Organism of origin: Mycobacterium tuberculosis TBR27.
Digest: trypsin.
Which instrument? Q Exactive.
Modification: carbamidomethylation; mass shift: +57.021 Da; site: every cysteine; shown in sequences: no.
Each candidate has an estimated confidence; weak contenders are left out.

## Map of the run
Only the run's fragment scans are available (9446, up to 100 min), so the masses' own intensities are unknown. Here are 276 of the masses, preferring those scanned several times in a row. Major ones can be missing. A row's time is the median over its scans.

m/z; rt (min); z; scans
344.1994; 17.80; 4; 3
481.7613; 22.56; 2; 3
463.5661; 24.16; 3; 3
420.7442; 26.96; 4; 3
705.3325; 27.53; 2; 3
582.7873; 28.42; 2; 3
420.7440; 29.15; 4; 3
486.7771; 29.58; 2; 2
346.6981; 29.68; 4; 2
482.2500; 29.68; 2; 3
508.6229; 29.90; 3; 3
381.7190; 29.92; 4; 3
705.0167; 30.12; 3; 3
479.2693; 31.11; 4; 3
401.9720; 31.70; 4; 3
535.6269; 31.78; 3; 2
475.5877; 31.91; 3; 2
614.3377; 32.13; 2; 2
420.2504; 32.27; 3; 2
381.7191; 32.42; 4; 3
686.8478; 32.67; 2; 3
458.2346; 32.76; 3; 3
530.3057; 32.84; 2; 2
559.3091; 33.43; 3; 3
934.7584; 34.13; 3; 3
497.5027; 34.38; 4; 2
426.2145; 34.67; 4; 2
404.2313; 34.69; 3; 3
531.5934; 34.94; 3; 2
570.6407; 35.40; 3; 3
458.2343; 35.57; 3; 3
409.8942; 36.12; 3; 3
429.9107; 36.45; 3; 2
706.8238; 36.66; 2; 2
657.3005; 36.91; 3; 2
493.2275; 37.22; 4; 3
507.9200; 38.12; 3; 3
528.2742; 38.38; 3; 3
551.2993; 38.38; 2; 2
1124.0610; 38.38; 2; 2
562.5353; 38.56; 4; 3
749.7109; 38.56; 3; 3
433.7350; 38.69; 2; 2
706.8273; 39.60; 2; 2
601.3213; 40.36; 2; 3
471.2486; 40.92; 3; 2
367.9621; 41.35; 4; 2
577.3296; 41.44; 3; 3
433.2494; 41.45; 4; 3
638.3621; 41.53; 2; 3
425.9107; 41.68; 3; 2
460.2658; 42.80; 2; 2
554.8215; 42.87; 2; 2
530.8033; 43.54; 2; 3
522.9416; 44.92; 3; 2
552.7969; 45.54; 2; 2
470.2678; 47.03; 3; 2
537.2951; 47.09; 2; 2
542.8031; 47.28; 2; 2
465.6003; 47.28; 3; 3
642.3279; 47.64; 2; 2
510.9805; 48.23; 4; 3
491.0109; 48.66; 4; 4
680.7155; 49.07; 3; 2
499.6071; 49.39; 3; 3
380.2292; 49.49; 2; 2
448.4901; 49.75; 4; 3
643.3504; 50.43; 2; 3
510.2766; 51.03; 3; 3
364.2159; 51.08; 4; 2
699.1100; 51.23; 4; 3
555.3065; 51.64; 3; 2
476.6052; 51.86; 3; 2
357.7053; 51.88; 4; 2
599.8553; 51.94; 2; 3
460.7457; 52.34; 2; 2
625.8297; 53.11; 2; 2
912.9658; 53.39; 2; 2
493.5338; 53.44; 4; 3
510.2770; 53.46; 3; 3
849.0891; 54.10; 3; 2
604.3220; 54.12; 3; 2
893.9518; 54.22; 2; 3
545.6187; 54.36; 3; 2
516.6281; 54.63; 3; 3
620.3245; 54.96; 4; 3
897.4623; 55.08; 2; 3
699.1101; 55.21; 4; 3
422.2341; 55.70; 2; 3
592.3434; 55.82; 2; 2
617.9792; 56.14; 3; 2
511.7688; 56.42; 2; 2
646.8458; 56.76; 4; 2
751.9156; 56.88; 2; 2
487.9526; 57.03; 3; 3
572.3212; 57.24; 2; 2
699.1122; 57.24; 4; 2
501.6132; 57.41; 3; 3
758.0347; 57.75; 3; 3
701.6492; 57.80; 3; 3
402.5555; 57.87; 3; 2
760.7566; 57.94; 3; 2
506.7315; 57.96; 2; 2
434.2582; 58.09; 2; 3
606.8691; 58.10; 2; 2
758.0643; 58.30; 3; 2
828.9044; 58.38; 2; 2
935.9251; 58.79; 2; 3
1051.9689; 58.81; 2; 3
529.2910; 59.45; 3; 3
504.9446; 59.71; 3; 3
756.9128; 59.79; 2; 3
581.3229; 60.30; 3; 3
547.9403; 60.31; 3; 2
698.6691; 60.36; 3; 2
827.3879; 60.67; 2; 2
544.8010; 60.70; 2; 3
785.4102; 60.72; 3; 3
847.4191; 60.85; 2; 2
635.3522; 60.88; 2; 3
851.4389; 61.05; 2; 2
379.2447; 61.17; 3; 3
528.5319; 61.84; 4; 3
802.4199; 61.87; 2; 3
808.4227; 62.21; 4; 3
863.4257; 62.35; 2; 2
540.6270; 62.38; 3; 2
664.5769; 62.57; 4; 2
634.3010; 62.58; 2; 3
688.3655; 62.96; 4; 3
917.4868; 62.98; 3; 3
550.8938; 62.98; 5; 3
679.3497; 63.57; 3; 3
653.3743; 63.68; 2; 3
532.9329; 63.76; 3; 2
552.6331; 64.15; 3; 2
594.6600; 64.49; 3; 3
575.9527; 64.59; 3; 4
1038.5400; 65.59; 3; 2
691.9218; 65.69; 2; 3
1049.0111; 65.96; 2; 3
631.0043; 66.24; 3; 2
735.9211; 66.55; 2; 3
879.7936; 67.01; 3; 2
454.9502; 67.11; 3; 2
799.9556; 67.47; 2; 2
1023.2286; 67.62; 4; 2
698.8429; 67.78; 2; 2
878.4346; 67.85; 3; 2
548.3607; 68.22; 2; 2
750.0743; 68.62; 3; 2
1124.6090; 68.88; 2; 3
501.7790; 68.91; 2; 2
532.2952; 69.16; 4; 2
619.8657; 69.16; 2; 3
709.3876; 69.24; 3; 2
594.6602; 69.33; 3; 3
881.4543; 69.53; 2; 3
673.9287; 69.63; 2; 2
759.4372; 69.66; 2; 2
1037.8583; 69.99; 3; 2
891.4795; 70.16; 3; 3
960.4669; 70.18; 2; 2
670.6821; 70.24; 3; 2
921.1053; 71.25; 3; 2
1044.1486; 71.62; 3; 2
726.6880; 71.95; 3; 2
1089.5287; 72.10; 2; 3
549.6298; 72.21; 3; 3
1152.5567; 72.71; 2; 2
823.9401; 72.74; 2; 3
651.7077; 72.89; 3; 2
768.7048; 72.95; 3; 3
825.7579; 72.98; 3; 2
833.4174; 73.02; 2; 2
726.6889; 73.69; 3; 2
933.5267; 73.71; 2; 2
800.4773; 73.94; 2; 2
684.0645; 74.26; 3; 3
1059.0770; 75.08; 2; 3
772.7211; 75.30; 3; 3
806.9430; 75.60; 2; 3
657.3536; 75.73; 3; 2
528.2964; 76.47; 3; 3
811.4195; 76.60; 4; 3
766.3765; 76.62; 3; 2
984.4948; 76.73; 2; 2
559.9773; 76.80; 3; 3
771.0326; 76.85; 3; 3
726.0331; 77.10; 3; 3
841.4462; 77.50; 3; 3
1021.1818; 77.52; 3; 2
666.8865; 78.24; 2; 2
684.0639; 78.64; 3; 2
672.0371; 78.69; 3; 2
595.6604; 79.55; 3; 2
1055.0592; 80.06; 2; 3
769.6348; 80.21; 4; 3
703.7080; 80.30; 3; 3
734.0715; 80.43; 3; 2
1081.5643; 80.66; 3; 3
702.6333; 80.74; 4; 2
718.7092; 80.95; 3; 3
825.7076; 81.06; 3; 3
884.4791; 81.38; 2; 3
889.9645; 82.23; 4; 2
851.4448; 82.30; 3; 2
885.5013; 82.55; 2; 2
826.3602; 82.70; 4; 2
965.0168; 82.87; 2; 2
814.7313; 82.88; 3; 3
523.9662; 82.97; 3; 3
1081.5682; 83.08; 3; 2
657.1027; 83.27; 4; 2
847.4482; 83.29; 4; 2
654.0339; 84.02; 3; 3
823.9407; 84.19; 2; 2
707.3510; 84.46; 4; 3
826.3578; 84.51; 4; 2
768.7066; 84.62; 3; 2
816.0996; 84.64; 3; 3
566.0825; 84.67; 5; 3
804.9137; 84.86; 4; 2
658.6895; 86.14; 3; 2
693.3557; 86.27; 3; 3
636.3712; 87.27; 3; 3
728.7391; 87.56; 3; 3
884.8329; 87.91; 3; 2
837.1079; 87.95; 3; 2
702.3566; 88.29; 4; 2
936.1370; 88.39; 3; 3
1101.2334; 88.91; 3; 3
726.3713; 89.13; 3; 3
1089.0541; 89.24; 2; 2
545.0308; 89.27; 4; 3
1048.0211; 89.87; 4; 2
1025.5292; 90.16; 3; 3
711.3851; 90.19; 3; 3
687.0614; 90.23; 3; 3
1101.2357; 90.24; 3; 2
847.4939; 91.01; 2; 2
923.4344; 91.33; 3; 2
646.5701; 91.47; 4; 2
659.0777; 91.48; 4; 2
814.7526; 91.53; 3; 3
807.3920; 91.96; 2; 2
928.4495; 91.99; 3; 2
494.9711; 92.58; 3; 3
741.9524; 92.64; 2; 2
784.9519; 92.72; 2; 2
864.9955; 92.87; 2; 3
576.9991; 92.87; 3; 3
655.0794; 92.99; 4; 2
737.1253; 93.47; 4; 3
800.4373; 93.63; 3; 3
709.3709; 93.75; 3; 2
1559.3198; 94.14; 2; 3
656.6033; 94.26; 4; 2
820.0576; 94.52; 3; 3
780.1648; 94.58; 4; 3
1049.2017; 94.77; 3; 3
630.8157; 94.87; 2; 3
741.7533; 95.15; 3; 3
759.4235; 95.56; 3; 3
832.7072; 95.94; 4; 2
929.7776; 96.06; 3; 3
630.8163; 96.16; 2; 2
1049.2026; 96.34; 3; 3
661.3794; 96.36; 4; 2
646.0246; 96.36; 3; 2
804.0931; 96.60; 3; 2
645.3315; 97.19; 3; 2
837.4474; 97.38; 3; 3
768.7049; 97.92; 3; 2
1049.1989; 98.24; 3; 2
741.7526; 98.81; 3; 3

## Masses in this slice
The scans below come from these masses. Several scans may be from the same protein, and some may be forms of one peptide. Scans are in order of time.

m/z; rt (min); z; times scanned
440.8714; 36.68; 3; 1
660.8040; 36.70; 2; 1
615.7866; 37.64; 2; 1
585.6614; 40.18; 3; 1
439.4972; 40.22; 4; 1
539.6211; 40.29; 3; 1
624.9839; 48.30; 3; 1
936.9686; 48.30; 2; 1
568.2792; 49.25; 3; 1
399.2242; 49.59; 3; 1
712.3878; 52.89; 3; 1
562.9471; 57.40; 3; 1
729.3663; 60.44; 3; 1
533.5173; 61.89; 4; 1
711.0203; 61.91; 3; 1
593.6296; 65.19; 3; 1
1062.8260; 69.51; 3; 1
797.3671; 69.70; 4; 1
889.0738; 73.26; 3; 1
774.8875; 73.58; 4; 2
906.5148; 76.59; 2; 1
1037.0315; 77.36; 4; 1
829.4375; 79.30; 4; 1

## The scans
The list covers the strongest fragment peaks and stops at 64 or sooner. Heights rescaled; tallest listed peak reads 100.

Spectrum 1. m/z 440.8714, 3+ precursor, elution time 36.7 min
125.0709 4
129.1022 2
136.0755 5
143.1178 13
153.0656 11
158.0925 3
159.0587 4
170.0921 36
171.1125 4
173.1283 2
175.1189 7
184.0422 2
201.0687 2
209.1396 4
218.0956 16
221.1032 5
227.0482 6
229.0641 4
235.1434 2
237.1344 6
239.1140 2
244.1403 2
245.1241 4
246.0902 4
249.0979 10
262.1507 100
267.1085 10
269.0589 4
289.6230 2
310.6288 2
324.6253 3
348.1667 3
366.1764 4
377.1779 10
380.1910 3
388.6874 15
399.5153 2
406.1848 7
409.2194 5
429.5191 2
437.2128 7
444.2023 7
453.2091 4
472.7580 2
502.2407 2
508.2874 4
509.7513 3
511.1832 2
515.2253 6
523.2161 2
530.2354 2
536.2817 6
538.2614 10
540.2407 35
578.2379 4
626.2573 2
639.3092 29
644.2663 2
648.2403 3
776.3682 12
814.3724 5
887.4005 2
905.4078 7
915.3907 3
Possible peptides:
1. NMGIEHVYDSR [0.99]
Protein: Phthioceranic/hydroxyphthioceranic acid synthase (pks2, P9WQE9)
Annotated peaks: 136.0755 (Y immonium); 143.1178 (internal GI-CO); 158.0925 (y1-NH3); 171.1125 (internal GI); 175.1189 (y1); 209.1396 (internal HV-CO); 218.0956 (a2); 229.0641 (b2-NH3); 237.1344 (internal HV); 239.1140 (internal EH-CO); 244.1403 (y2-H2O); 245.1241 (y2-NH3); 246.0902 (b2); 249.0979 (internal EH-H2O); 262.1507 (y2); 267.1085 (internal EH); 348.1667 (internal EHV-H2O); 366.1764 (internal EHV); 377.1779 (y3); 380.1910 (internal IEH); 388.6874 (y6(2+)); 437.2128 (internal GIEH); 444.2023 (y7-H2O(2+)); 453.2091 (y7(2+)); 509.7513 (y8(2+)); 515.2253 (internal HVYD); 523.2161 (y4-NH3); 530.2354 (b9(2+)); 538.2614 (y9(2+)); 540.2407 (y4); 639.3092 (y5); 776.3682 (y6); 887.4005 (y7-H2O); 905.4078 (y7)

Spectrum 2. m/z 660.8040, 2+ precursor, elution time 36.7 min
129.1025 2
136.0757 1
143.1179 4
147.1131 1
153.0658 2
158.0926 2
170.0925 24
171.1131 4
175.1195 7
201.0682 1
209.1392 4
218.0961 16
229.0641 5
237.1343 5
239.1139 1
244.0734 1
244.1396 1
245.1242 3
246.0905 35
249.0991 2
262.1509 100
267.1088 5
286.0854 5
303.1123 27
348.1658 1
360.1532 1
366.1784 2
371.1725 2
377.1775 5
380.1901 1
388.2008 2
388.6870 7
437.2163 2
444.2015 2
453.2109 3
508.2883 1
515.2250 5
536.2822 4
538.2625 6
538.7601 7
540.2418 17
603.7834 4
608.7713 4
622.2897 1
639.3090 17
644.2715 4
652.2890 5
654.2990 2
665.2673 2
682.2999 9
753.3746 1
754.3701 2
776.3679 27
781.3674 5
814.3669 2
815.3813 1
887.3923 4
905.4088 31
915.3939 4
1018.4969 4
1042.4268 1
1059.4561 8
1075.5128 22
Same neutral mass as scan 1, at another charge and at about the same time. The peaks in common include that scan's y3, y4, y5, y6, y6(2+), y7, y7(2+) and y9(2+).
Possible peptides:
1. NMGIEHVYDSR [0.99]
Protein: Phthioceranic/hydroxyphthioceranic acid synthase (pks2, P9WQE9)
Annotated peaks: 136.0757 (Y immonium); 143.1179 (internal GI-CO); 158.0926 (y1-NH3); 171.1131 (internal GI); 175.1195 (y1); 209.1392 (internal HV-CO); 218.0961 (a2); 229.0641 (b2-NH3); 237.1343 (internal HV); 239.1139 (internal EH-CO); 244.1396 (y2-H2O); 245.1242 (y2-NH3); 246.0905 (b2); 249.0991 (internal EH-H2O); 262.1509 (y2); 267.1088 (internal EH); 286.0854 (b3-NH3); 303.1123 (b3); 348.1658 (internal EHV-H2O); 360.1532 (y3-NH3); 366.1784 (internal EHV); 377.1775 (y3); 380.1901 (internal IEH); 388.6870 (y6(2+)); 437.2163 (internal GIEH); 444.2015 (y7-H2O(2+)); 453.2109 (y7(2+)); 515.2250 (internal HVYD); 538.2625 (y9(2+)); 538.7601 (y9(2+) iso1); 540.2418 (y4); 603.7834 (y10(2+)); 622.2897 (y5-NH3); 639.3090 (y5); 652.2890 (parent-NH3(2+)); 654.2990 (a6); 665.2673 (b6-NH3); 682.2999 (b6); 753.3746 (a7); 776.3679 (y6); 781.3674 (b7); 887.3923 (y7-H2O); 905.4088 (y7); 1018.4969 (y8); 1042.4268 (b9-NH3); 1059.4561 (b9); 1075.5128 (y9)

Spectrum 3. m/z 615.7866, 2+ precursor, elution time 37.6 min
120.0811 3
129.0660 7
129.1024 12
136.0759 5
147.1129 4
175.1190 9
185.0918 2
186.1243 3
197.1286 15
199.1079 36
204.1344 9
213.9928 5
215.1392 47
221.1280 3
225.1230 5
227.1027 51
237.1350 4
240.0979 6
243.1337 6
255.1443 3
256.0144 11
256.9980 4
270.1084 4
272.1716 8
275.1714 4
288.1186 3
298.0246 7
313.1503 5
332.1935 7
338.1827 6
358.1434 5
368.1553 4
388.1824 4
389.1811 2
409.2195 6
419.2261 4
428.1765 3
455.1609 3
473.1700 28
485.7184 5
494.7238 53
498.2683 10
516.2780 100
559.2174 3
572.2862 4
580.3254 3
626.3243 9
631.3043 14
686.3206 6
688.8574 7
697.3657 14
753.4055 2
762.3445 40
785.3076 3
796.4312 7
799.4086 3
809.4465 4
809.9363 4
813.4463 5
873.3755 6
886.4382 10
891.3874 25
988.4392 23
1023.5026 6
Possible peptides:
1. ELPEMDPSGAGK [0.99]
Protein: Phthioceranic/hydroxyphthioceranic acid synthase (pks2, P9WQE9)
Annotated peaks: 129.0660 (internal GA); 129.1024 (y1-H2O); 147.1129 (y1); 185.0918 (internal PS); 186.1243 (y2-H2O); 199.1079 (internal PE-CO); 204.1344 (y2); 215.1392 (a2); 225.1230 (b2-H2O); 227.1027 (internal PE); 243.1337 (b2); 275.1714 (y3); 313.1503 (internal PSGA); 332.1935 (y4); 358.1434 (internal PEM); 419.2261 (y5); 473.1700 (internal PEMD); 485.7184 (y10-H2O(2+)); 494.7238 (y10(2+)); 498.2683 (y6-H2O); 516.2780 (y6); 631.3043 (y7); 762.3445 (y8); 873.3755 (y9-H2O); 891.3874 (y9); 988.4392 (y10)

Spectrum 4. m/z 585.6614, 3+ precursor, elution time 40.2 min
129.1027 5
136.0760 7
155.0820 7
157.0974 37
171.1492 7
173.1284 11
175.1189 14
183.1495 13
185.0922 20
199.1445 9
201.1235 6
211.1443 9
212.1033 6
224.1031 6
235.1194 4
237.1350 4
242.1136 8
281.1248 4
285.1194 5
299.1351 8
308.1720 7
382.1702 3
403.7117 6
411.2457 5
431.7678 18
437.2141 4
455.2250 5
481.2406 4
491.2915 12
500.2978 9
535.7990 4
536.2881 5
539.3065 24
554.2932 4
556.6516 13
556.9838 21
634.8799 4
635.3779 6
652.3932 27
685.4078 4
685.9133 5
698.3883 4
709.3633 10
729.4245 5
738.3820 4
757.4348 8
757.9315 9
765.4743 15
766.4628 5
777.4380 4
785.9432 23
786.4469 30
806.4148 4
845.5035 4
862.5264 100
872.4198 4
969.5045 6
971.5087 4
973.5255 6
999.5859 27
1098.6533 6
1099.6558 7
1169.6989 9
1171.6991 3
Possible peptides:
1. SPGGSTVAVHPLLGAHVR [0.99]
Protein: Phthioceranic/hydroxyphthioceranic acid synthase (pks2, P9WQE9)
Annotated peaks: 155.0820 (internal PG); 157.0974 (a2); 173.1284 (internal TV-CO); 175.1189 (y1); 183.1495 (internal PL-CO); 185.0922 (b2); 201.1235 (internal TV); 211.1443 (internal PL); 212.1033 (internal PGG); 224.1031 (b3-H2O); 235.1194 (internal HP); 237.1350 (internal VH); 242.1136 (b3); 281.1248 (b4-H2O); 299.1351 (b4); 308.1720 (internal AVH); 411.2457 (y3); 431.7678 (y8(2+)); 500.2978 (y9(2+)); 539.3065 (y5); 556.6516 (y17(3+)); 556.9838 (y17(3+) iso1); 634.8799 (y12(2+)); 652.3932 (y6); 685.4078 (y13(2+)); 685.9133 (y13(2+) iso1); 738.3820 (b9-H2O); 757.4348 (y15(2+)); 757.9315 (y15(2+) iso1); 765.4743 (y7); 777.4380 (y16-NH3(2+)); 785.9432 (y16(2+)); 786.4469 (y16(2+) iso1); 845.5035 (y8-NH3); 862.5264 (y8); 999.5859 (y9); 1098.6533 (y10); 1099.6558 (y10 iso1); 1169.6989 (y11)

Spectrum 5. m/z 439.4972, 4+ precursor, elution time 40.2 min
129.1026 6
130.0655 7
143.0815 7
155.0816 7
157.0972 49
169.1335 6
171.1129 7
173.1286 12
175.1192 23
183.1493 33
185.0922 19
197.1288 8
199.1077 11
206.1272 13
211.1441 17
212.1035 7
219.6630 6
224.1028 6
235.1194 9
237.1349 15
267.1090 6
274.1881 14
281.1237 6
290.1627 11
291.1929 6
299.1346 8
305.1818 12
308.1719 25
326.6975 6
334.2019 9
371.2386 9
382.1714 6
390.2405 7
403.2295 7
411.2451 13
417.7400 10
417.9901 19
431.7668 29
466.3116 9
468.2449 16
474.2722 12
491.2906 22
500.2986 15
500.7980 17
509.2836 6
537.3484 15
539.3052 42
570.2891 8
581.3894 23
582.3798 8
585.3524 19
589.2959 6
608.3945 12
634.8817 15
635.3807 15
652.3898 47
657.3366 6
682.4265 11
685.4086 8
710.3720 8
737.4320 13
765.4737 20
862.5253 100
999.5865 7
The same neutral mass as scan 4, at another charge and at about the same time. The peaks in common include scan 4's y6, y7, y8, y8(2+), y9, y9(2+), y12(2+) and y13(2+).
Possible peptides:
1. SPGGSTVAVHPLLGAHVR [0.99]
Protein: Phthioceranic/hydroxyphthioceranic acid synthase (pks2, P9WQE9)
Annotated peaks: 155.0816 (internal PG); 157.0972 (a2); 171.1129 (internal VA); 175.1192 (y1); 183.1493 (internal PL-CO); 185.0922 (b2); 206.1272 (y3(2+)); 211.1441 (internal PL); 212.1035 (internal PGG); 224.1028 (b3-H2O); 235.1194 (internal HP); 237.1349 (internal VH); 274.1881 (y2); 281.1237 (b4-H2O); 299.1346 (b4); 308.1719 (internal AVH); 326.6975 (y6(2+)); 411.2451 (y3); 417.7400 (y17(4+)); 417.9901 (y17(4+) iso1); 431.7668 (y8(2+)); 500.2986 (y9(2+)); 500.7980 (y9(2+) iso1); 539.3052 (y5); 585.3524 (y11(2+)); 634.8817 (y12(2+)); 635.3807 (y12(2+) iso1); 652.3898 (y6); 685.4086 (y13(2+)); 765.4737 (y7); 862.5253 (y8); 999.5865 (y9)

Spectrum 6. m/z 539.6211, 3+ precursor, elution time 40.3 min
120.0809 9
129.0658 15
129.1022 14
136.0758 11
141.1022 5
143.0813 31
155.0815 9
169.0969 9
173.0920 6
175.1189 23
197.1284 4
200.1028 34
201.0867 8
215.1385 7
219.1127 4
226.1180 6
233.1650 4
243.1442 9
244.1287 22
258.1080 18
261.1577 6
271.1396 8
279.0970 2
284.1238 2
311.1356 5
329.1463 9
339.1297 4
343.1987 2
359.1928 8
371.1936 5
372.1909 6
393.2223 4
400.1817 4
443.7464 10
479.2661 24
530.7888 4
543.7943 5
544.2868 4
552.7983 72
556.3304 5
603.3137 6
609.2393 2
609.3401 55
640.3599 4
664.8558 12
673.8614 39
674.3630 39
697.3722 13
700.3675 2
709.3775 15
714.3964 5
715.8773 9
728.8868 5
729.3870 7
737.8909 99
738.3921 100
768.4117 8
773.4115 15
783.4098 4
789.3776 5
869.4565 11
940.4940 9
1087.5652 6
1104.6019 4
Possible peptides:
1. AAGAEIFATAGTPQRR [0.99]
Protein: Phthioceranic/hydroxyphthioceranic acid synthase (pks2, P9WQE9)
Annotated peaks: 120.0809 (F immonium); 129.0658 (internal AG); 143.0813 (b2); 155.0815 (internal AT-H2O); 173.0920 (internal AT); 175.1189 (y1); 200.1028 (b3); 201.0867 (internal AE); 219.1127 (internal FA); 226.1180 (internal PQ); 233.1650 (internal IF-CO); 243.1442 (a4); 244.1287 (internal ATA); 258.1080 (internal GAE); 261.1577 (internal IF); 271.1396 (b4); 329.1463 (internal AGAE); 371.1936 (internal GAEI); 372.1909 (a5); 393.2223 (y7(2+)); 400.1817 (b5); 443.7464 (y8(2+)); 479.2661 (y9(2+)); 543.7943 (y10-H2O(2+)); 544.2868 (y10-NH3(2+)); 552.7983 (y10(2+)); 556.3304 (y4); 609.3401 (y11(2+)); 664.8558 (y12-H2O(2+)); 673.8614 (y12(2+)); 674.3630 (y12(2+) iso1); 697.3722 (y6-NH3); 709.3775 (y13(2+)); 714.3964 (y6); 728.8868 (y14-H2O(2+)); 729.3870 (y14-H2O(2+) iso1); 737.8909 (y14(2+)); 738.3921 (y14(2+) iso1); 768.4117 (y7-NH3); 773.4115 (y15(2+)); 869.4565 (y8-NH3); 940.4940 (y9-NH3); 1087.5652 (y10-NH3)

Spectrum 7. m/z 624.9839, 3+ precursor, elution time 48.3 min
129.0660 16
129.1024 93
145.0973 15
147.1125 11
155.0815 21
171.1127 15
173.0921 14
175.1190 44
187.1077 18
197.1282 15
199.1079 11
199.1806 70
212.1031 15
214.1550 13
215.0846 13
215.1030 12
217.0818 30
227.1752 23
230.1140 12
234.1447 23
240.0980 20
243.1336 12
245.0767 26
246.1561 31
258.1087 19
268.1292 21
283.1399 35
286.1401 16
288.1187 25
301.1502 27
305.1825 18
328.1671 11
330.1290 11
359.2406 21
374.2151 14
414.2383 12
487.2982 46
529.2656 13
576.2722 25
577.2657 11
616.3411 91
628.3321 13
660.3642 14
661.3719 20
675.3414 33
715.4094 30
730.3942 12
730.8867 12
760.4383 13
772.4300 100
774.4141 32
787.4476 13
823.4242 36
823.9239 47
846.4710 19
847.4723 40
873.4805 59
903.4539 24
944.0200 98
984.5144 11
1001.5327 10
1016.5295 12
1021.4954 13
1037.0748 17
Possible peptides:
1. ATQIDVDEQTGVEQLAR [0.99]
Protein: Phthioceranic/hydroxyphthioceranic acid synthase (pks2, P9WQE9)
Annotated peaks: 145.0973 (a2); 155.0815 (b2-H2O); 173.0921 (b2); 175.1190 (y1); 246.1561 (y2); 268.1292 (internal GVE-H2O); 283.1399 (b3-H2O); 286.1401 (internal GVE); 301.1502 (b3); 330.1290 (internal DVD); 359.2406 (y3); 414.2383 (b4); 487.2982 (y4); 529.2656 (b5); 616.3411 (y5); 628.3321 (b6); 715.4094 (y6); 772.4300 (y7); 873.4805 (y8); 984.5144 (y9-NH3); 1001.5327 (y9)
Probable second peptide in the scan: MTLEVVSDAAGR/2 at m/z 624.82, with 374.2151 (y4); 576.2722 (y6); 675.3414 (y7); 774.4141 (y8); 903.4539 (y9); 1016.5295 (y10)

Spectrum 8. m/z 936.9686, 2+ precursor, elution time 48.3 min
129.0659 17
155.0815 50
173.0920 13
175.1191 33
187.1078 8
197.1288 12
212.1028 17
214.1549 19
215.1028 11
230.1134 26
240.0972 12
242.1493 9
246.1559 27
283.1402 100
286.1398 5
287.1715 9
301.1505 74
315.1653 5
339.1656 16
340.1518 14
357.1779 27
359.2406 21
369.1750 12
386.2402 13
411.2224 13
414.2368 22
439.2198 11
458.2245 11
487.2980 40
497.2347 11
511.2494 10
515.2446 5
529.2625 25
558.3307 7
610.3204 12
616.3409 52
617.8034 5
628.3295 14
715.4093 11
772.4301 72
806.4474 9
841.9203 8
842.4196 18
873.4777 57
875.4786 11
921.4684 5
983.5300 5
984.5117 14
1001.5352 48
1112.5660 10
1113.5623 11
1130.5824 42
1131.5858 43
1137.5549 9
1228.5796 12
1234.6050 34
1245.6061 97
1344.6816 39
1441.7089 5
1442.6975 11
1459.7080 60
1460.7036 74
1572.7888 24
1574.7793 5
Same neutral mass as scan 7, at another charge and at about the same time. Shared peaks include scan 7's y2, y3, y4, y5, y6, y7, y8 and y9.
Possible peptides:
1. ATQIDVDEQTGVEQLAR [0.99]
Protein: Phthioceranic/hydroxyphthioceranic acid synthase (pks2, P9WQE9)
Annotated peaks: 155.0815 (b2-H2O); 173.0920 (b2); 175.1191 (y1); 187.1078 (internal DV-CO); 212.1028 (internal TQ-H2O); 214.1549 (internal QI-CO); 215.1028 (internal DV); 230.1134 (internal TQ); 242.1493 (internal QI); 246.1559 (y2); 283.1402 (b3-H2O); 286.1398 (internal GVE); 301.1505 (b3); 357.1779 (internal QID); 359.2406 (y3); 386.2402 (a4); 414.2368 (b4); 458.2245 (internal TQID); 487.2980 (y4); 511.2494 (b5-H2O); 529.2625 (b5); 610.3204 (b6-H2O); 616.3409 (y5); 628.3295 (b6); 715.4093 (y6); 772.4301 (y7); 841.9203 (y15-H2O(2+)); 842.4196 (y15-NH3(2+)); 873.4777 (y8); 983.5300 (y9-H2O); 984.5117 (y9-NH3); 1001.5352 (y9); 1112.5660 (y10-H2O); 1113.5623 (y10-NH3); 1130.5824 (y10); 1131.5858 (y10 iso1); 1228.5796 (y11-NH3); 1245.6061 (y11); 1344.6816 (y12); 1459.7080 (y13); 1460.7036 (y13 iso1); 1572.7888 (y14)

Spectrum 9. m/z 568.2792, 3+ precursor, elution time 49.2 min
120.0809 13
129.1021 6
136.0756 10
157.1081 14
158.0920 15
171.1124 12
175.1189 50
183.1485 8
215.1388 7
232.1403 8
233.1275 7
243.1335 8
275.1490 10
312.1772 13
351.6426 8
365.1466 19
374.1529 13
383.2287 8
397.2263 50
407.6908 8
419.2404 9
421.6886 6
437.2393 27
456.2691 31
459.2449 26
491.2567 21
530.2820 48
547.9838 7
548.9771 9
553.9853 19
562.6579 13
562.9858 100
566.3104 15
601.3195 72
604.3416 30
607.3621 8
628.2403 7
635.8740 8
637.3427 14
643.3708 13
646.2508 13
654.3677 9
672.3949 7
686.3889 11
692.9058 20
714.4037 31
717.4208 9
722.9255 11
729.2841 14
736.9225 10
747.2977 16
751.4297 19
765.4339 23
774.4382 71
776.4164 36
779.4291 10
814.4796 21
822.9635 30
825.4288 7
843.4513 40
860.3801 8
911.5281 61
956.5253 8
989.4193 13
Possible peptides:
1. TPGDM[+15.9949]QTIELAAFHR [0.98]
Protein: Phthioceranic/hydroxyphthioceranic acid synthase (pks2, P9WQE9)
Annotated peaks: 120.0809 (F immonium); 157.1081 (y1-H2O); 158.0920 (y1-NH3); 171.1124 (a2); 175.1189 (y1); 312.1772 (y2); 459.2449 (y3); 530.2820 (y4); 601.3195 (y5); 628.2403 (b6-H2O); 646.2508 (b6); 714.4037 (y6); 729.2841 (b7-H2O); 747.2977 (b7); 825.4288 (y7-H2O); 843.4513 (y7); 860.3801 (b8); 956.5253 (y8); 989.4193 (b9)

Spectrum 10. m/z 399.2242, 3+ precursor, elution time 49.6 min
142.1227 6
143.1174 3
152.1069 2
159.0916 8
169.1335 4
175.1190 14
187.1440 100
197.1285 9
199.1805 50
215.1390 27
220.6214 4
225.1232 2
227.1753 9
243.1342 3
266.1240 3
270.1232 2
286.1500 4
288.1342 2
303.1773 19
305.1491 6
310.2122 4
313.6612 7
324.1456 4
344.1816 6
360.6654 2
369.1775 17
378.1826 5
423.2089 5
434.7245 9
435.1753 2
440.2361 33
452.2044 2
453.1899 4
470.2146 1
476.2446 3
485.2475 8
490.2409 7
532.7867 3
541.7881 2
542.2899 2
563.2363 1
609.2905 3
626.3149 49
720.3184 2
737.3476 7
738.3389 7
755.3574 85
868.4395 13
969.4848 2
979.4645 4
Possible peptides:
1. LLTIEWHQR [0.99]
Protein: Phthioceranic/hydroxyphthioceranic acid synthase (pks2, P9WQE9)
Annotated peaks: 159.0916 (W immonium); 175.1190 (y1); 187.1440 (internal LT-CO); 197.1285 (internal LT-H2O); 199.1805 (a2); 215.1390 (internal LT); 220.6214 (y3(2+)); 225.1232 (internal IE-H2O); 227.1753 (b2); 243.1342 (internal IE); 266.1240 (internal HQ); 286.1500 (y2-NH3); 303.1773 (y2); 305.1491 (y4-NH3(2+)); 310.2122 (b3-H2O); 313.6612 (y4(2+)); 324.1456 (internal WH); 344.1816 (internal TIE); 369.1775 (y5-H2O(2+)); 378.1826 (y5(2+)); 423.2089 (y3-NH3); 434.7245 (y6(2+)); 435.1753 (internal EWH-H2O); 440.2361 (y3); 452.2044 (internal WHQ); 453.1899 (internal EWH); 476.2446 (y7-H2O(2+)); 485.2475 (y7(2+)); 532.7867 (y8-H2O(2+)); 541.7881 (y8(2+)); 542.2899 (y8(2+) iso1); 609.2905 (y4-NH3); 626.3149 (y4); 737.3476 (y5-H2O); 738.3389 (y5-H2O iso1); 755.3574 (y5); 868.4395 (y6); 969.4848 (y7)

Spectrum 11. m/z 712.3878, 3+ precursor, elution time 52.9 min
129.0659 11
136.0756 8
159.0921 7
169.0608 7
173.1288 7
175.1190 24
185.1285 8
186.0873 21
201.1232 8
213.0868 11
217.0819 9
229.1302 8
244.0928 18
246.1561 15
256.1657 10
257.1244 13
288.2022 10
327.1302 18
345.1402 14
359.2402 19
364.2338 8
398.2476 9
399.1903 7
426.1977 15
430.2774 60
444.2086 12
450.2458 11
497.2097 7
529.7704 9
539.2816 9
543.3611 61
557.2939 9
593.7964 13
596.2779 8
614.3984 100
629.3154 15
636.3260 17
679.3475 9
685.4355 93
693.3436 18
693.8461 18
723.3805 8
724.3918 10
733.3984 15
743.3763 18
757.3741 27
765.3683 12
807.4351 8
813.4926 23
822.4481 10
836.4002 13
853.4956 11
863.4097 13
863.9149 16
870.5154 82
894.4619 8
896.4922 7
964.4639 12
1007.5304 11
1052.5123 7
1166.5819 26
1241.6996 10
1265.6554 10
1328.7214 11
Possible peptides:
1. AGDTVLIHSGTGGVGQAAIAIAR [0.99]
Protein: Phthioceranic/hydroxyphthioceranic acid synthase (pks2, P9WQE9)
Annotated peaks: 129.0659 (b2); 173.1288 (internal TV-CO); 175.1190 (y1); 185.1285 (internal AI); 186.0873 (internal GQ); 201.1232 (internal TV); 217.0819 (internal DT); 229.1302 (y2-NH3); 244.0928 (b3); 246.1561 (y2); 256.1657 (internal AAI); 257.1244 (internal GQA); 327.1302 (b4-H2O); 345.1402 (b4); 359.2402 (y3); 364.2338 (internal LIH); 426.1977 (b5-H2O); 430.2774 (y4); 444.2086 (b5); 539.2816 (b6-H2O); 543.3611 (y5); 557.2939 (b6); 614.3984 (y6); 685.4355 (y7); 724.3918 (y16-H2O(2+)); 733.3984 (y16(2+)); 807.4351 (b8); 813.4926 (y8); 853.4956 (y9-NH3); 870.5154 (y9); 894.4619 (b9); 1166.5819 (b13); 1241.6996 (y14); 1265.6554 (b14); 1328.7214 (y15)

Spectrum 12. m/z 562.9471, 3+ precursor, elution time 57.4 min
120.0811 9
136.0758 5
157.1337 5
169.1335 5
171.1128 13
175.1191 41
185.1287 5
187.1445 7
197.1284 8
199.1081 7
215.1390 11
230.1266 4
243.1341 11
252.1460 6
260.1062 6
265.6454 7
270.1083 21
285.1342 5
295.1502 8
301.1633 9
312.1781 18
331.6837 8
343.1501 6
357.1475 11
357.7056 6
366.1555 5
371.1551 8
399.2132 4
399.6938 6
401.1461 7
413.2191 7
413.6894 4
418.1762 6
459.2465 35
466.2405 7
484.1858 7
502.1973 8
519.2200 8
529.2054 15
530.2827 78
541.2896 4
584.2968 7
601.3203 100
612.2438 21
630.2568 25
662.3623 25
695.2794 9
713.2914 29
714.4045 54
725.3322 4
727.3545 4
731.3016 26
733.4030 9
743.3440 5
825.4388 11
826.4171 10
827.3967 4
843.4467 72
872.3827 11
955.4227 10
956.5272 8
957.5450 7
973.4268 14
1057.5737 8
Relative to scan 9, this peptide measures about 16.00 Da lighter. Shared peaks include that scan's y1, y2, y3, y4, y5, y6, y7 and y8. Moved by the same mass: that scan's b6 to 630.2568, b7 to 731.3016, b9 to 973.4268.
Possible peptides:
1. TPGDMQTIELAAFHR [0.98]
Protein: Phthioceranic/hydroxyphthioceranic acid synthase (pks2, P9WQE9)
Annotated peaks: 120.0811 (F immonium); 157.1337 (internal LA-CO); 171.1128 (a2); 175.1191 (y1); 185.1287 (internal LA); 187.1445 (internal TI-CO); 197.1284 (internal TI-H2O); 199.1081 (b2); 215.1390 (internal TI); 230.1266 (y3(2+)); 243.1341 (internal IE); 260.1062 (internal MQ); 265.6454 (y4(2+)); 270.1083 (internal PGD); 285.1342 (internal FH); 295.1502 (y2-NH3); 301.1633 (y5(2+)); 312.1781 (y2); 357.7056 (y6(2+)); 371.1551 (b4); 401.1461 (internal PGDM); 413.2191 (y7-H2O(2+)); 459.2465 (y3); 484.1858 (b5-H2O); 502.1973 (b5); 529.2054 (internal PGDMQ); 530.2827 (y4); 584.2968 (y5-NH3); 601.3203 (y5); 612.2438 (b6-H2O); 630.2568 (b6); 713.2914 (b7-H2O); 714.4045 (y6); 731.3016 (b7); 825.4388 (y7-H2O); 826.4171 (y7-NH3); 843.4467 (y7); 955.4227 (b9-H2O); 956.5272 (y8); 957.5450 (y8 iso1); 973.4268 (b9); 1057.5737 (y9)

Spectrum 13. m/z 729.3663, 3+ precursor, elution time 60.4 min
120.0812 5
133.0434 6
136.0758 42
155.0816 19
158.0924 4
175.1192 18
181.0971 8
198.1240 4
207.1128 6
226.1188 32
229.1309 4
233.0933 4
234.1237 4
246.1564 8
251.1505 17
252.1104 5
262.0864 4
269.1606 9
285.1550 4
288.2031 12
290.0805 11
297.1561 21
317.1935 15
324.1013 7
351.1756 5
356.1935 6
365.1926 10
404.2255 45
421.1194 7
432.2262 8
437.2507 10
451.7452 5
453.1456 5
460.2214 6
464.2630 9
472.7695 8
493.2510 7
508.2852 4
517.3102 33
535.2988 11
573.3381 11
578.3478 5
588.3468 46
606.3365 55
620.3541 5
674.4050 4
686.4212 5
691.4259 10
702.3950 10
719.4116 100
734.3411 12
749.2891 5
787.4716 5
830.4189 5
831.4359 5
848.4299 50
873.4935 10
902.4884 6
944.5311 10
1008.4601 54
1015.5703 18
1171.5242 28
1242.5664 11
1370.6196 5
Possible peptides:
1. IHNVAALPGAAYCEMALSAAR [0.99]
Protein: Phthioceranic/hydroxyphthioceranic acid synthase (pks2, P9WQE9)
Annotated peaks: 133.0434 (C(cam) immonium); 136.0758 (Y immonium); 155.0816 (internal PG); 158.0924 (y1-NH3); 175.1192 (y1); 226.1188 (internal PGA); 229.1309 (y2-NH3); 246.1564 (y2); 251.1505 (b2); 252.1104 (internal HN); 262.0864 (internal CE-CO); 285.1550 (internal NVA); 290.0805 (internal CE); 297.1561 (internal PGAA); 317.1935 (y3); 324.1013 (internal YC); 351.1756 (internal HNV); 356.1935 (internal NVAA); 365.1926 (b3); 404.2255 (y4); 421.1194 (internal CEM); 437.2507 (b9(2+)); 453.1456 (internal YCE); 460.2214 (internal PGAAY); 464.2630 (b4); 472.7695 (b10(2+)); 508.2852 (b11(2+)); 517.3102 (y5); 535.2988 (b5); 578.3478 (a6); 588.3468 (y6); 606.3365 (b6); 702.3950 (b7-NH3); 830.4189 (y8-H2O); 831.4359 (y8-H2O iso1); 848.4299 (y8); 873.4935 (b9); 944.5311 (b10); 1008.4601 (y9); 1015.5703 (b11); 1171.5242 (y10); 1242.5664 (y11); 1370.6196 (y13)

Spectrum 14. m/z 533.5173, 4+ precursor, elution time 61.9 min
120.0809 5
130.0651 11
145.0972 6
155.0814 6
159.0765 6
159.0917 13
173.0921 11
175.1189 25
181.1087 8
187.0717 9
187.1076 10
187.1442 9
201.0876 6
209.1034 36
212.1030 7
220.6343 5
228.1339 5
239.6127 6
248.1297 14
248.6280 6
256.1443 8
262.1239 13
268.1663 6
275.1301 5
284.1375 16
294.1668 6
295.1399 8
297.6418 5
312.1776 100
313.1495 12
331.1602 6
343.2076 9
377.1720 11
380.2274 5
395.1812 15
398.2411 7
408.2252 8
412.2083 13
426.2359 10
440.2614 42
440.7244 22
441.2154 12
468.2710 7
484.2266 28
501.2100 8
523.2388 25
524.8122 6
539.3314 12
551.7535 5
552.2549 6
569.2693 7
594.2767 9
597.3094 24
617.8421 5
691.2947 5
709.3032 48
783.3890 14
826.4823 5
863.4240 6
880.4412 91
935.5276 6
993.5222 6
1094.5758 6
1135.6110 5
Possible peptides:
1. HAWQADVGTATLPWLGDHR [0.99]
Protein: Phthioceranic/hydroxyphthioceranic acid synthase (pks2, P9WQE9)
Annotated peaks: 145.0972 (internal TA-CO); 155.0814 (internal TA-H2O); 159.0765 (internal GT); 159.0917 (W immonium); 173.0921 (internal TA); 175.1189 (y1); 181.1087 (a2); 187.0717 (internal AD); 209.1034 (b2); 256.1443 (internal PW-CO); 262.1239 (b4(2+)); 284.1375 (internal PW); 294.1668 (y2-H2O); 297.6418 (b5(2+)); 312.1776 (y2); 331.1602 (internal GTAT); 377.1720 (b3-H2O); 395.1812 (b3); 440.7244 (y7(2+)); 484.2266 (y4); 501.2100 (internal WQAD); 523.2388 (b4); 569.2693 (internal PWLGD); 594.2767 (b5); 597.3094 (y5); 691.2947 (b6-H2O); 709.3032 (b6); 783.3890 (y6); 880.4412 (y7); 993.5222 (y8); 1094.5758 (y9)

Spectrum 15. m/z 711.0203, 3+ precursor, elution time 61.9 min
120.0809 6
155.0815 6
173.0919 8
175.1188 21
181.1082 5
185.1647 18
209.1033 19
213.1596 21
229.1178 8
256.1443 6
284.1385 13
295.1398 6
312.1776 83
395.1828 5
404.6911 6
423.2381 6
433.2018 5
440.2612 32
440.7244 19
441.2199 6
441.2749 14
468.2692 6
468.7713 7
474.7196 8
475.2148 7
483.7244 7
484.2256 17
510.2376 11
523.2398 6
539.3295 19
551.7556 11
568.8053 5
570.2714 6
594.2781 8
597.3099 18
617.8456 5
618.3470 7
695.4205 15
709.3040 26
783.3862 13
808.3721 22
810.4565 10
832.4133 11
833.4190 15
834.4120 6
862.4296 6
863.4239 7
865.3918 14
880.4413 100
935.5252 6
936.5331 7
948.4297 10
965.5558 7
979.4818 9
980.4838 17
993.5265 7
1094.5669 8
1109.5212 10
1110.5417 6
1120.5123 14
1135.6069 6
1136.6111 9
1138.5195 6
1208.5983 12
Same neutral mass as scan 14, at another charge and at about the same time. Recurring here: that scan's y2, y4, y5, y6, y7, y7(2+), y8 and y9.
Possible peptides:
1. HAWQADVGTATLPWLGDHR [0.99]
Protein: Phthioceranic/hydroxyphthioceranic acid synthase (pks2, P9WQE9)
Annotated peaks: 155.0815 (internal TA-H2O); 173.0919 (internal TA); 175.1188 (y1); 181.1082 (a2); 209.1033 (b2); 256.1443 (internal PW-CO); 284.1385 (internal PW); 312.1776 (y2); 395.1828 (b3); 404.6911 (b7(2+)); 433.2018 (b8(2+)); 440.7244 (y7(2+)); 441.2199 (y7(2+) iso1); 474.7196 (b9-H2O(2+)); 475.2148 (b9-NH3(2+)); 483.7244 (b9(2+)); 484.2256 (y4); 510.2376 (b10-H2O(2+)); 523.2398 (b4); 594.2781 (b5); 597.3099 (y5); 709.3040 (b6); 783.3862 (y6); 808.3721 (b7); 862.4296 (y7-H2O); 865.3918 (b8); 880.4413 (y7); 948.4297 (b9-H2O); 993.5265 (y8); 1094.5669 (y9); 1110.5417 (a11); 1120.5123 (b11-H2O); 1138.5195 (b11)

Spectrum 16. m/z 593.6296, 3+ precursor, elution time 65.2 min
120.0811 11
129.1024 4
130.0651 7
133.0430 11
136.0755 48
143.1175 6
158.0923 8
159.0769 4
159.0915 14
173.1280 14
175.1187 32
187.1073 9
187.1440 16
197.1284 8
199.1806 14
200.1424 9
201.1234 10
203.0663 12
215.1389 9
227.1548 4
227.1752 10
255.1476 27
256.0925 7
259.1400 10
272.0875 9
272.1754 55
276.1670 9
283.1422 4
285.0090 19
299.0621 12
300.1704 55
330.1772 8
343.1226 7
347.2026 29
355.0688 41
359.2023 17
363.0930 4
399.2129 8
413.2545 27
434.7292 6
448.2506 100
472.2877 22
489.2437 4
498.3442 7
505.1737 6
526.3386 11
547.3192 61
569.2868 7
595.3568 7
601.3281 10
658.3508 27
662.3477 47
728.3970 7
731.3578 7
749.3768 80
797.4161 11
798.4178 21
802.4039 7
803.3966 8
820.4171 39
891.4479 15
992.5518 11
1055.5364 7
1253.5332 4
Possible peptides:
1. WLLISDCAASDVTATR [0.99]
Protein: Phthioceranic/hydroxyphthioceranic acid synthase (pks2, P9WQE9)
Annotated peaks: 133.0430 (C(cam) immonium); 158.0923 (y1-NH3); 159.0769 (internal AS); 159.0915 (W immonium); 173.1280 (internal IS-CO); 175.1187 (y1); 199.1806 (internal LL-CO); 201.1234 (internal IS); 203.0663 (internal SD); 227.1752 (internal LL); 259.1400 (y2-NH3); 272.1754 (a2); 276.1670 (y2); 300.1704 (b2); 330.1772 (y3-NH3); 347.2026 (y3); 363.0930 (internal SDC); 413.2545 (b3); 448.2506 (y4); 498.3442 (a4); 526.3386 (b4); 547.3192 (y5); 595.3568 (b5-H2O); 662.3477 (y6); 728.3970 (b6); 749.3768 (y7); 802.4039 (y8-H2O); 820.4171 (y8); 891.4479 (y9); 1253.5332 (y12)

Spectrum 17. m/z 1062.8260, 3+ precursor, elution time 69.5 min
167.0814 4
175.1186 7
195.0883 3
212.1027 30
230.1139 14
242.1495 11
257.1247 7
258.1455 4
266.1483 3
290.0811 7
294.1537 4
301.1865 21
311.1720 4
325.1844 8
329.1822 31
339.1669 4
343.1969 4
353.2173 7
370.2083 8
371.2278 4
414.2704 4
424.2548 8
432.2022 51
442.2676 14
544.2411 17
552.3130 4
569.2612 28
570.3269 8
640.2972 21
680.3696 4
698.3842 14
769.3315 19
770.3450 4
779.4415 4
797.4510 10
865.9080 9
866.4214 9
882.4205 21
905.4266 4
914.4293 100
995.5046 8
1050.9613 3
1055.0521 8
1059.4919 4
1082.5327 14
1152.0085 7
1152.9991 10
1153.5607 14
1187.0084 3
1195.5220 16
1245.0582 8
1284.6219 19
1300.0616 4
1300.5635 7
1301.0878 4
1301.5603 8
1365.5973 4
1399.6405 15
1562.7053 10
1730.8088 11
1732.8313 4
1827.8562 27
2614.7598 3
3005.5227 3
Possible peptides:
1. ASAVLQQVSGECEPPAYDMASLLEAHPCR [0.99]
Protein: Phthioceranic/hydroxyphthioceranic acid synthase (pks2, P9WQE9)
Annotated peaks: 175.1186 (y1); 212.1027 (b3-H2O); 230.1139 (b3); 242.1495 (internal LQ); 257.1247 (internal QQ); 258.1455 (internal SAV); 266.1483 (internal PPA); 290.0811 (internal EC); 301.1865 (a4); 311.1720 (b4-H2O); 329.1822 (b4); 370.2083 (internal LQQ); 371.2278 (internal SAVL); 414.2704 (a5); 424.2548 (b5-H2O); 432.2022 (y3); 442.2676 (b5); 544.2411 (internal PPAYD); 552.3130 (b6-H2O); 569.2612 (y4); 570.3269 (b6); 640.2972 (y5); 680.3696 (b7-H2O); 698.3842 (b7); 769.3315 (y6); 770.3450 (y6 iso1); 779.4415 (b8-H2O); 797.4510 (b8); 865.9080 (y15(2+)); 866.4214 (y15(2+) iso1); 882.4205 (y7); 905.4266 (y16-H2O(2+)); 914.4293 (y16(2+)); 995.5046 (y8); 1082.5327 (y9); 1152.0085 (y20(2+)); 1153.5607 (y10); 1187.0084 (y21-NH3(2+)); 1195.5220 (y21(2+)); 1245.0582 (y22(2+)); 1284.6219 (y11); 1300.0616 (y23-H2O(2+)); 1300.5635 (y23-NH3(2+)); 1399.6405 (y12); 1562.7053 (y13); 1730.8088 (y15); 1827.8562 (y16)

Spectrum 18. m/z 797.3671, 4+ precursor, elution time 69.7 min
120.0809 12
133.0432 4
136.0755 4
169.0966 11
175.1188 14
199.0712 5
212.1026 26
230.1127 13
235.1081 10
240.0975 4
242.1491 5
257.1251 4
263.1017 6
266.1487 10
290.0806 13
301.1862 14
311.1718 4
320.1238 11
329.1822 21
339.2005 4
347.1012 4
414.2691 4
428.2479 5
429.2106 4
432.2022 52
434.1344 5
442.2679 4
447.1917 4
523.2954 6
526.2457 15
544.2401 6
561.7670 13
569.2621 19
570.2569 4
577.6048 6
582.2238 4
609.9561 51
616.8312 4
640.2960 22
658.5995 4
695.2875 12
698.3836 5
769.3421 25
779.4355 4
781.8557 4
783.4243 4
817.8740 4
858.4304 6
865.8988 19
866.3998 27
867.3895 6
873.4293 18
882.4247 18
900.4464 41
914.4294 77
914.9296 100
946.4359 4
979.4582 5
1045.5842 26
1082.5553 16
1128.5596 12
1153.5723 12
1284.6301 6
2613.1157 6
Same neutral mass as scan 17, at another charge and at about the same time. Recurring here: scan 17's y4, y5, y6, y7, y10, y11, y15(2+) and y16(2+).
Possible peptides:
1. ASAVLQQVSGECEPPAYDMASLLEAHPCR [0.90]
Protein: Phthioceranic/hydroxyphthioceranic acid synthase (pks2, P9WQE9)
Annotated peaks: 133.0432 (C(cam) immonium); 136.0755 (Y immonium); 169.0966 (internal PA); 175.1188 (y1); 212.1026 (b3-H2O); 230.1127 (b3); 235.1081 (internal AY); 242.1491 (internal LQ); 257.1251 (internal QQ); 266.1487 (internal PPA); 290.0806 (internal EC); 301.1862 (a4); 311.1718 (b4-H2O); 329.1822 (b4); 347.1012 (internal GEC); 414.2691 (a5); 429.2106 (internal PPAY); 432.2022 (y3); 434.1344 (internal SGEC); 442.2679 (b5); 447.1917 (internal PAYD); 544.2401 (internal PPAYD); 569.2621 (y4); 570.2569 (y4 iso1); 577.6048 (y15(3+)); 609.9561 (y16(3+)); 640.2960 (y5); 698.3836 (b7); 769.3421 (y6); 779.4355 (b8-H2O); 781.8557 (y13(2+)); 865.8988 (y15(2+)); 866.3998 (y15(2+) iso1); 882.4247 (y7); 914.4294 (y16(2+)); 914.9296 (y16(2+) iso1); 1153.5723 (y10); 1284.6301 (y11)

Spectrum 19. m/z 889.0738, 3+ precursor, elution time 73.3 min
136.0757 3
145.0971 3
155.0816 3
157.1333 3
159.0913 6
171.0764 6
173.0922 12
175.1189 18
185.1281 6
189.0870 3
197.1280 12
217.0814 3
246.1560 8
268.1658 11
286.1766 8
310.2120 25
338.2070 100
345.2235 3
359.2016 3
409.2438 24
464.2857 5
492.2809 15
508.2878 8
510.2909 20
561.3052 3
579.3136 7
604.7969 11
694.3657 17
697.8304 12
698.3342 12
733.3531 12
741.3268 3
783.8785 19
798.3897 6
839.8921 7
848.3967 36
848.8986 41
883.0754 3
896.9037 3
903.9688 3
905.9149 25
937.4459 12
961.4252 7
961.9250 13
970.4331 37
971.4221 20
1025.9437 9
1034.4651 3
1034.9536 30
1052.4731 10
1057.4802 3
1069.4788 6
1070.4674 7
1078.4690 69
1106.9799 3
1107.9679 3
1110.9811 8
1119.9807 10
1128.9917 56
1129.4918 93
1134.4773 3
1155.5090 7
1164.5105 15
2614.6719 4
Possible peptides:
1. [-17.0265]-QLLATSEEDETAWRDNEWYVAR [0.99]
Protein: Phthioceranic/hydroxyphthioceranic acid synthase (pks2, P9WQE9)
Annotated peaks: 136.0757 (Y immonium); 145.0971 (internal AT-CO); 155.0816 (internal AT-H2O); 157.1333 (internal LA-CO); 159.0913 (W immonium); 171.0764 (internal TS-H2O); 173.0922 (internal AT); 175.1189 (y1); 185.1281 (internal LA); 189.0870 (internal TS); 197.1280 (a2); 217.0814 (internal SE); 246.1560 (y2); 268.1658 (internal LAT-H2O); 286.1766 (internal LAT); 310.2120 (a3); 338.2070 (b3); 345.2235 (y3); 409.2438 (b4); 492.2809 (b5-H2O); 508.2878 (y4); 510.2909 (b5); 579.3136 (b6-H2O); 604.7969 (y9(2+)); 694.3657 (y5); 697.8304 (y10(2+)); 698.3342 (y10(2+) iso1); 733.3531 (y11(2+)); 783.8785 (y12(2+)); 848.3967 (y13(2+)); 848.8986 (y13(2+) iso1); 883.0754 (parent-H2O(3+)); 896.9037 (y14-H2O(2+)); 905.9149 (y14(2+)); 937.4459 (y7); 961.4252 (y15-H2O(2+)); 961.9250 (y15-NH3(2+)); 970.4331 (b9); 971.4221 (b9 iso1); 1025.9437 (y16-H2O(2+)); 1034.4651 (y8-H2O); 1034.9536 (y16(2+)); 1052.4731 (y8); 1070.4674 (b18-H2O(2+)); 1078.4690 (y17(2+)); 1119.9807 (y18-H2O(2+)); 1128.9917 (y18(2+)); 1129.4918 (y18(2+) iso1); 1155.5090 (y19-H2O(2+)); 1164.5105 (y19(2+))

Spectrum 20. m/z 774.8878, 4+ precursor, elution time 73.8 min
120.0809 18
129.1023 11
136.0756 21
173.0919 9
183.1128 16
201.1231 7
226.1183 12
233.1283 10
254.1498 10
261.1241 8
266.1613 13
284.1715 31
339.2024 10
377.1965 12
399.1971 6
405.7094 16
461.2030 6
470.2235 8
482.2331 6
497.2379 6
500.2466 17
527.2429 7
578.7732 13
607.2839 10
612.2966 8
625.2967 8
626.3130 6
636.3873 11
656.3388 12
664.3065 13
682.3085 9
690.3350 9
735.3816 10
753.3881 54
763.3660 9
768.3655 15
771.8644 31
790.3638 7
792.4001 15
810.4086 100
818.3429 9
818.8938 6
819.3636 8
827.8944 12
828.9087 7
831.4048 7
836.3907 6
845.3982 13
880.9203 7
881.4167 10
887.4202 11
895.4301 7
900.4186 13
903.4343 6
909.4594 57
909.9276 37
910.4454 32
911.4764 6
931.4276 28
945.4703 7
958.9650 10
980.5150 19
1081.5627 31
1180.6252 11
Possible peptides:
1. YPSFEGHLPQLGTDFAGVVTAVGPGVTDHK [0.99]
Protein: Phthioceranic/hydroxyphthioceranic acid synthase (pks2, P9WQE9)
Annotated peaks: 120.0809 (F immonium); 129.1023 (y1-H2O); 136.0756 (Y immonium); 173.0919 (internal TA); 183.1128 (internal VT-H2O); 201.1231 (internal VT); 226.1183 (internal PQ); 233.1283 (a2); 254.1498 (internal VGP); 261.1241 (b2); 266.1613 (y2-H2O); 284.1715 (y2); 339.2024 (internal LPQ); 377.1965 (y7(2+)); 399.1971 (y3); 405.7094 (y8(2+)); 461.2030 (internal PSFE); 470.2235 (internal PGVTD); 482.2331 (y4-H2O); 500.2466 (y4); 578.7732 (b10(2+)); 607.2839 (internal PGVTDH); 612.2966 (internal PQLGTD); 626.3130 (b11-H2O(2+)); 656.3388 (y6); 735.3816 (y7-H2O); 753.3881 (y7); 771.8644 (b14(2+)); 792.4001 (y8-H2O); 810.4086 (y8); 818.3429 (b7); 836.3907 (b15-H2O(2+)); 845.3982 (b15(2+)); 880.9203 (b16(2+)); 881.4167 (b16(2+) iso1); 900.4186 (b17-H2O(2+)); 903.4343 (a8); 931.4276 (b8); 958.9650 (b18(2+)); 980.5150 (y10); 1081.5627 (y11); 1180.6252 (y12)

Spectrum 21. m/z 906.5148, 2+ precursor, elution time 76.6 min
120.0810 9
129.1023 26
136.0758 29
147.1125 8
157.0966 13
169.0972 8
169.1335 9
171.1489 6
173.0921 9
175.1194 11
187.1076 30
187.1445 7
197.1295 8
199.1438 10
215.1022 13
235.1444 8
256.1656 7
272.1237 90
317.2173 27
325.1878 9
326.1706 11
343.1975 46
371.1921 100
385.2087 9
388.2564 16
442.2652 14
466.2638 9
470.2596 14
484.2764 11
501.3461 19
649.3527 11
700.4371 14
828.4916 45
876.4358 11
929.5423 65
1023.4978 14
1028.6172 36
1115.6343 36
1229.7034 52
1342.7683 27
Possible peptides:
1. GVDVVLNSVTGAAQLAGLK [0.99]
Protein: Phthioceranic/hydroxyphthioceranic acid synthase (pks2, P9WQE9)
Annotated peaks: 129.1023 (a2); 147.1125 (y1); 157.0966 (b2); 169.0972 (internal SV-H2O); 171.1489 (internal VV-CO); 187.1076 (internal SV); 199.1438 (internal VV); 215.1022 (internal VD); 272.1237 (b3); 317.2173 (y3); 343.1975 (a4); 371.1921 (b4); 388.2564 (y4); 442.2652 (a5); 470.2596 (b5); 501.3461 (y5); 700.4371 (y7); 828.4916 (y9); 929.5423 (y10); 1028.6172 (y11); 1115.6343 (y12); 1342.7683 (y14)

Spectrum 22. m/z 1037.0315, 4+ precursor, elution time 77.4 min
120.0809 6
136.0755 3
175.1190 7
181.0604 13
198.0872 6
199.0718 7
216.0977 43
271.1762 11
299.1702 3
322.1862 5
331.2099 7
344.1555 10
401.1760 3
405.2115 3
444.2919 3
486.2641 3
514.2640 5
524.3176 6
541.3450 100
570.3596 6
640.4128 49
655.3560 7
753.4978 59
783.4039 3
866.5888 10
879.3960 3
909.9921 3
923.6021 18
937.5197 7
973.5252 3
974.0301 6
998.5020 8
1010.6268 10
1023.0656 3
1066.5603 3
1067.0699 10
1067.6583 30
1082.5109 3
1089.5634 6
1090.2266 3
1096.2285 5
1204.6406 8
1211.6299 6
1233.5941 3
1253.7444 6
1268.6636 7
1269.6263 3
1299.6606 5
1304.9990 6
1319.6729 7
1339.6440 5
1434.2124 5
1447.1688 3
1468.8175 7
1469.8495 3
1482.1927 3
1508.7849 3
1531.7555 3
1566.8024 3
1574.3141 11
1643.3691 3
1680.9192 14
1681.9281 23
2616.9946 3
Possible peptides:
1. SQQGLYAIHPALLDACFQSVGAHPDSQSVGSGLLVPLGVR [0.99]
Protein: Phthioceranic/hydroxyphthioceranic acid synthase (pks2, P9WQE9)
Annotated peaks: 120.0809 (F immonium); 136.0755 (Y immonium); 175.1190 (y1); 198.0872 (b2-H2O); 199.0718 (b2-NH3); 216.0977 (b2); 271.1762 (y5(2+)); 299.1702 (internal QGL); 322.1862 (internal AIH); 331.2099 (y3); 344.1555 (b3); 401.1760 (b4); 405.2115 (internal GLYA); 444.2919 (y4); 486.2641 (a5); 514.2640 (b5); 524.3176 (y5-NH3); 541.3450 (y5); 640.4128 (y6); 753.4978 (y7); 866.5888 (y8); 923.6021 (y9); 973.5252 (y20(2+)); 974.0301 (y20(2+) iso1); 998.5020 (b9); 1010.6268 (y10); 1023.0656 (y21(2+)); 1067.6583 (y11); 1253.7444 (y13); 1319.6729 (y26(2+)); 1574.3141 (y31(2+)); 1680.9192 (y17); 1681.9281 (y17 iso1)

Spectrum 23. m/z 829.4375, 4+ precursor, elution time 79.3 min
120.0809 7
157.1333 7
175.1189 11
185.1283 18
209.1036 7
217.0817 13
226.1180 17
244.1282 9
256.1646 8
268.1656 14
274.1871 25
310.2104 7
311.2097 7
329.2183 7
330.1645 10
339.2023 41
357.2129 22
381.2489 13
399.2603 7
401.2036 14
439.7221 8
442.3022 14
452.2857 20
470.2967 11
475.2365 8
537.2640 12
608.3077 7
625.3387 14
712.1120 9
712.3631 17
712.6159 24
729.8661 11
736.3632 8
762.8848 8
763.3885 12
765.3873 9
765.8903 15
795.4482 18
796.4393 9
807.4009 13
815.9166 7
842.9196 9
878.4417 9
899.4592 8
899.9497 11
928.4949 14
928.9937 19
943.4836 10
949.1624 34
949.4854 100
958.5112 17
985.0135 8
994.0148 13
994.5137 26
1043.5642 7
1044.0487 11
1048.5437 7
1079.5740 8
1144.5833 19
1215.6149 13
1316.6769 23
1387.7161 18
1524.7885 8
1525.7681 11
Possible peptides:
1. LAATLPPGLGDAQAAAVTTAHATAWYGLHELAR [0.90]
Protein: Phthioceranic/hydroxyphthioceranic acid synthase (pks2, P9WQE9)
Annotated peaks: 157.1333 (a2); 175.1189 (y1); 185.1283 (b2); 226.1180 (internal AAT-H2O); 244.1282 (internal AAT); 256.1646 (b3); 268.1656 (internal PGL); 329.2183 (a4); 339.2023 (b4-H2O); 357.2129 (b4); 442.3022 (a5); 452.2857 (b5-H2O); 470.2967 (b5); 537.2640 (internal PPGLGD); 608.3077 (y10(2+)); 625.3387 (y5); 762.8848 (y13(2+)); 763.3885 (y13(2+) iso1); 795.4482 (y7); 796.4393 (y7 iso1); 899.4592 (y16(2+)); 899.9497 (y16(2+) iso1); 949.1624 (y28(3+)); 949.4854 (y28(3+) iso1); 958.5112 (y8); 1144.5833 (y9); 1215.6149 (y10); 1316.6769 (y11); 1387.7161 (y12); 1524.7885 (y13); 1525.7681 (y13 iso1)

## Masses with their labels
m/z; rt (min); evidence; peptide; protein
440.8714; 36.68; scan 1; NMGIEHVYDSR; pks2
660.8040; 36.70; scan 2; NMGIEHVYDSR; pks2
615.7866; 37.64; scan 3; ELPEMDPSGAGK; pks2
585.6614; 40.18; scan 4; SPGGSTVAVHPLLGAHVR; pks2
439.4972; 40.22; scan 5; SPGGSTVAVHPLLGAHVR; pks2
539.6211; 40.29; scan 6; AAGAEIFATAGTPQRR; pks2
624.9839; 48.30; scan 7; ATQIDVDEQTGVEQLAR; pks2
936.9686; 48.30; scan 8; ATQIDVDEQTGVEQLAR; pks2
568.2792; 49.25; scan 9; TPGDM[+15.9949]QTIELAAFHR; pks2
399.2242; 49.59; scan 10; LLTIEWHQR; pks2
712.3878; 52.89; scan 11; AGDTVLIHSGTGGVGQAAIAIAR; pks2
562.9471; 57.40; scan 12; TPGDMQTIELAAFHR; pks2
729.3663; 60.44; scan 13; IHNVAALPGAAYCEMALSAAR; pks2
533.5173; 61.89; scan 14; HAWQADVGTATLPWLGDHR; pks2
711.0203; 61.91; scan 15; HAWQADVGTATLPWLGDHR; pks2
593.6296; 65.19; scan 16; WLLISDCAASDVTATR; pks2
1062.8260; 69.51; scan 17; ASAVLQQVSGECEPPAYDMASLLEAHPCR; pks2
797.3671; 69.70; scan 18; ASAVLQQVSGECEPPAYDMASLLEAHPCR; pks2
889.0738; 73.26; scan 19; [-17.0265]-QLLATSEEDETAWRDNEWYVAR; pks2
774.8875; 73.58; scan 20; YPSFEGHLPQLGTDFAGVVTAVGPGVTDHK; pks2
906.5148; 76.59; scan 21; GVDVVLNSVTGAAQLAGLK; pks2
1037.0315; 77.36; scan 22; SQQGLYAIHPALLDACFQSVGAHPDSQSVGSGLLVPLGVR; pks2
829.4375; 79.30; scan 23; LAATLPPGLGDAQAAAVTTAHATAWYGLHELAR; pks2

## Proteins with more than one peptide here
- Scans 1, 2, 3, 4, 5, 6, 7, 8, 9, 10, 11, 12, 13, 14, 15, 16, 17, 18, 19, 20, 21, 22 and 23: 17 peptides of Phthioceranic/hydroxyphthioceranic acid synthase (pks2, P9WQE9). These scans cover residues 905-922, 930-969, 1025-1053, 1102-1141, 1207-1243, 1367-1405, 1434-1448, 1477-1506, 1530-1562, 1565-1603, 1608-1618 and 1634-1652 of its 2126 residues.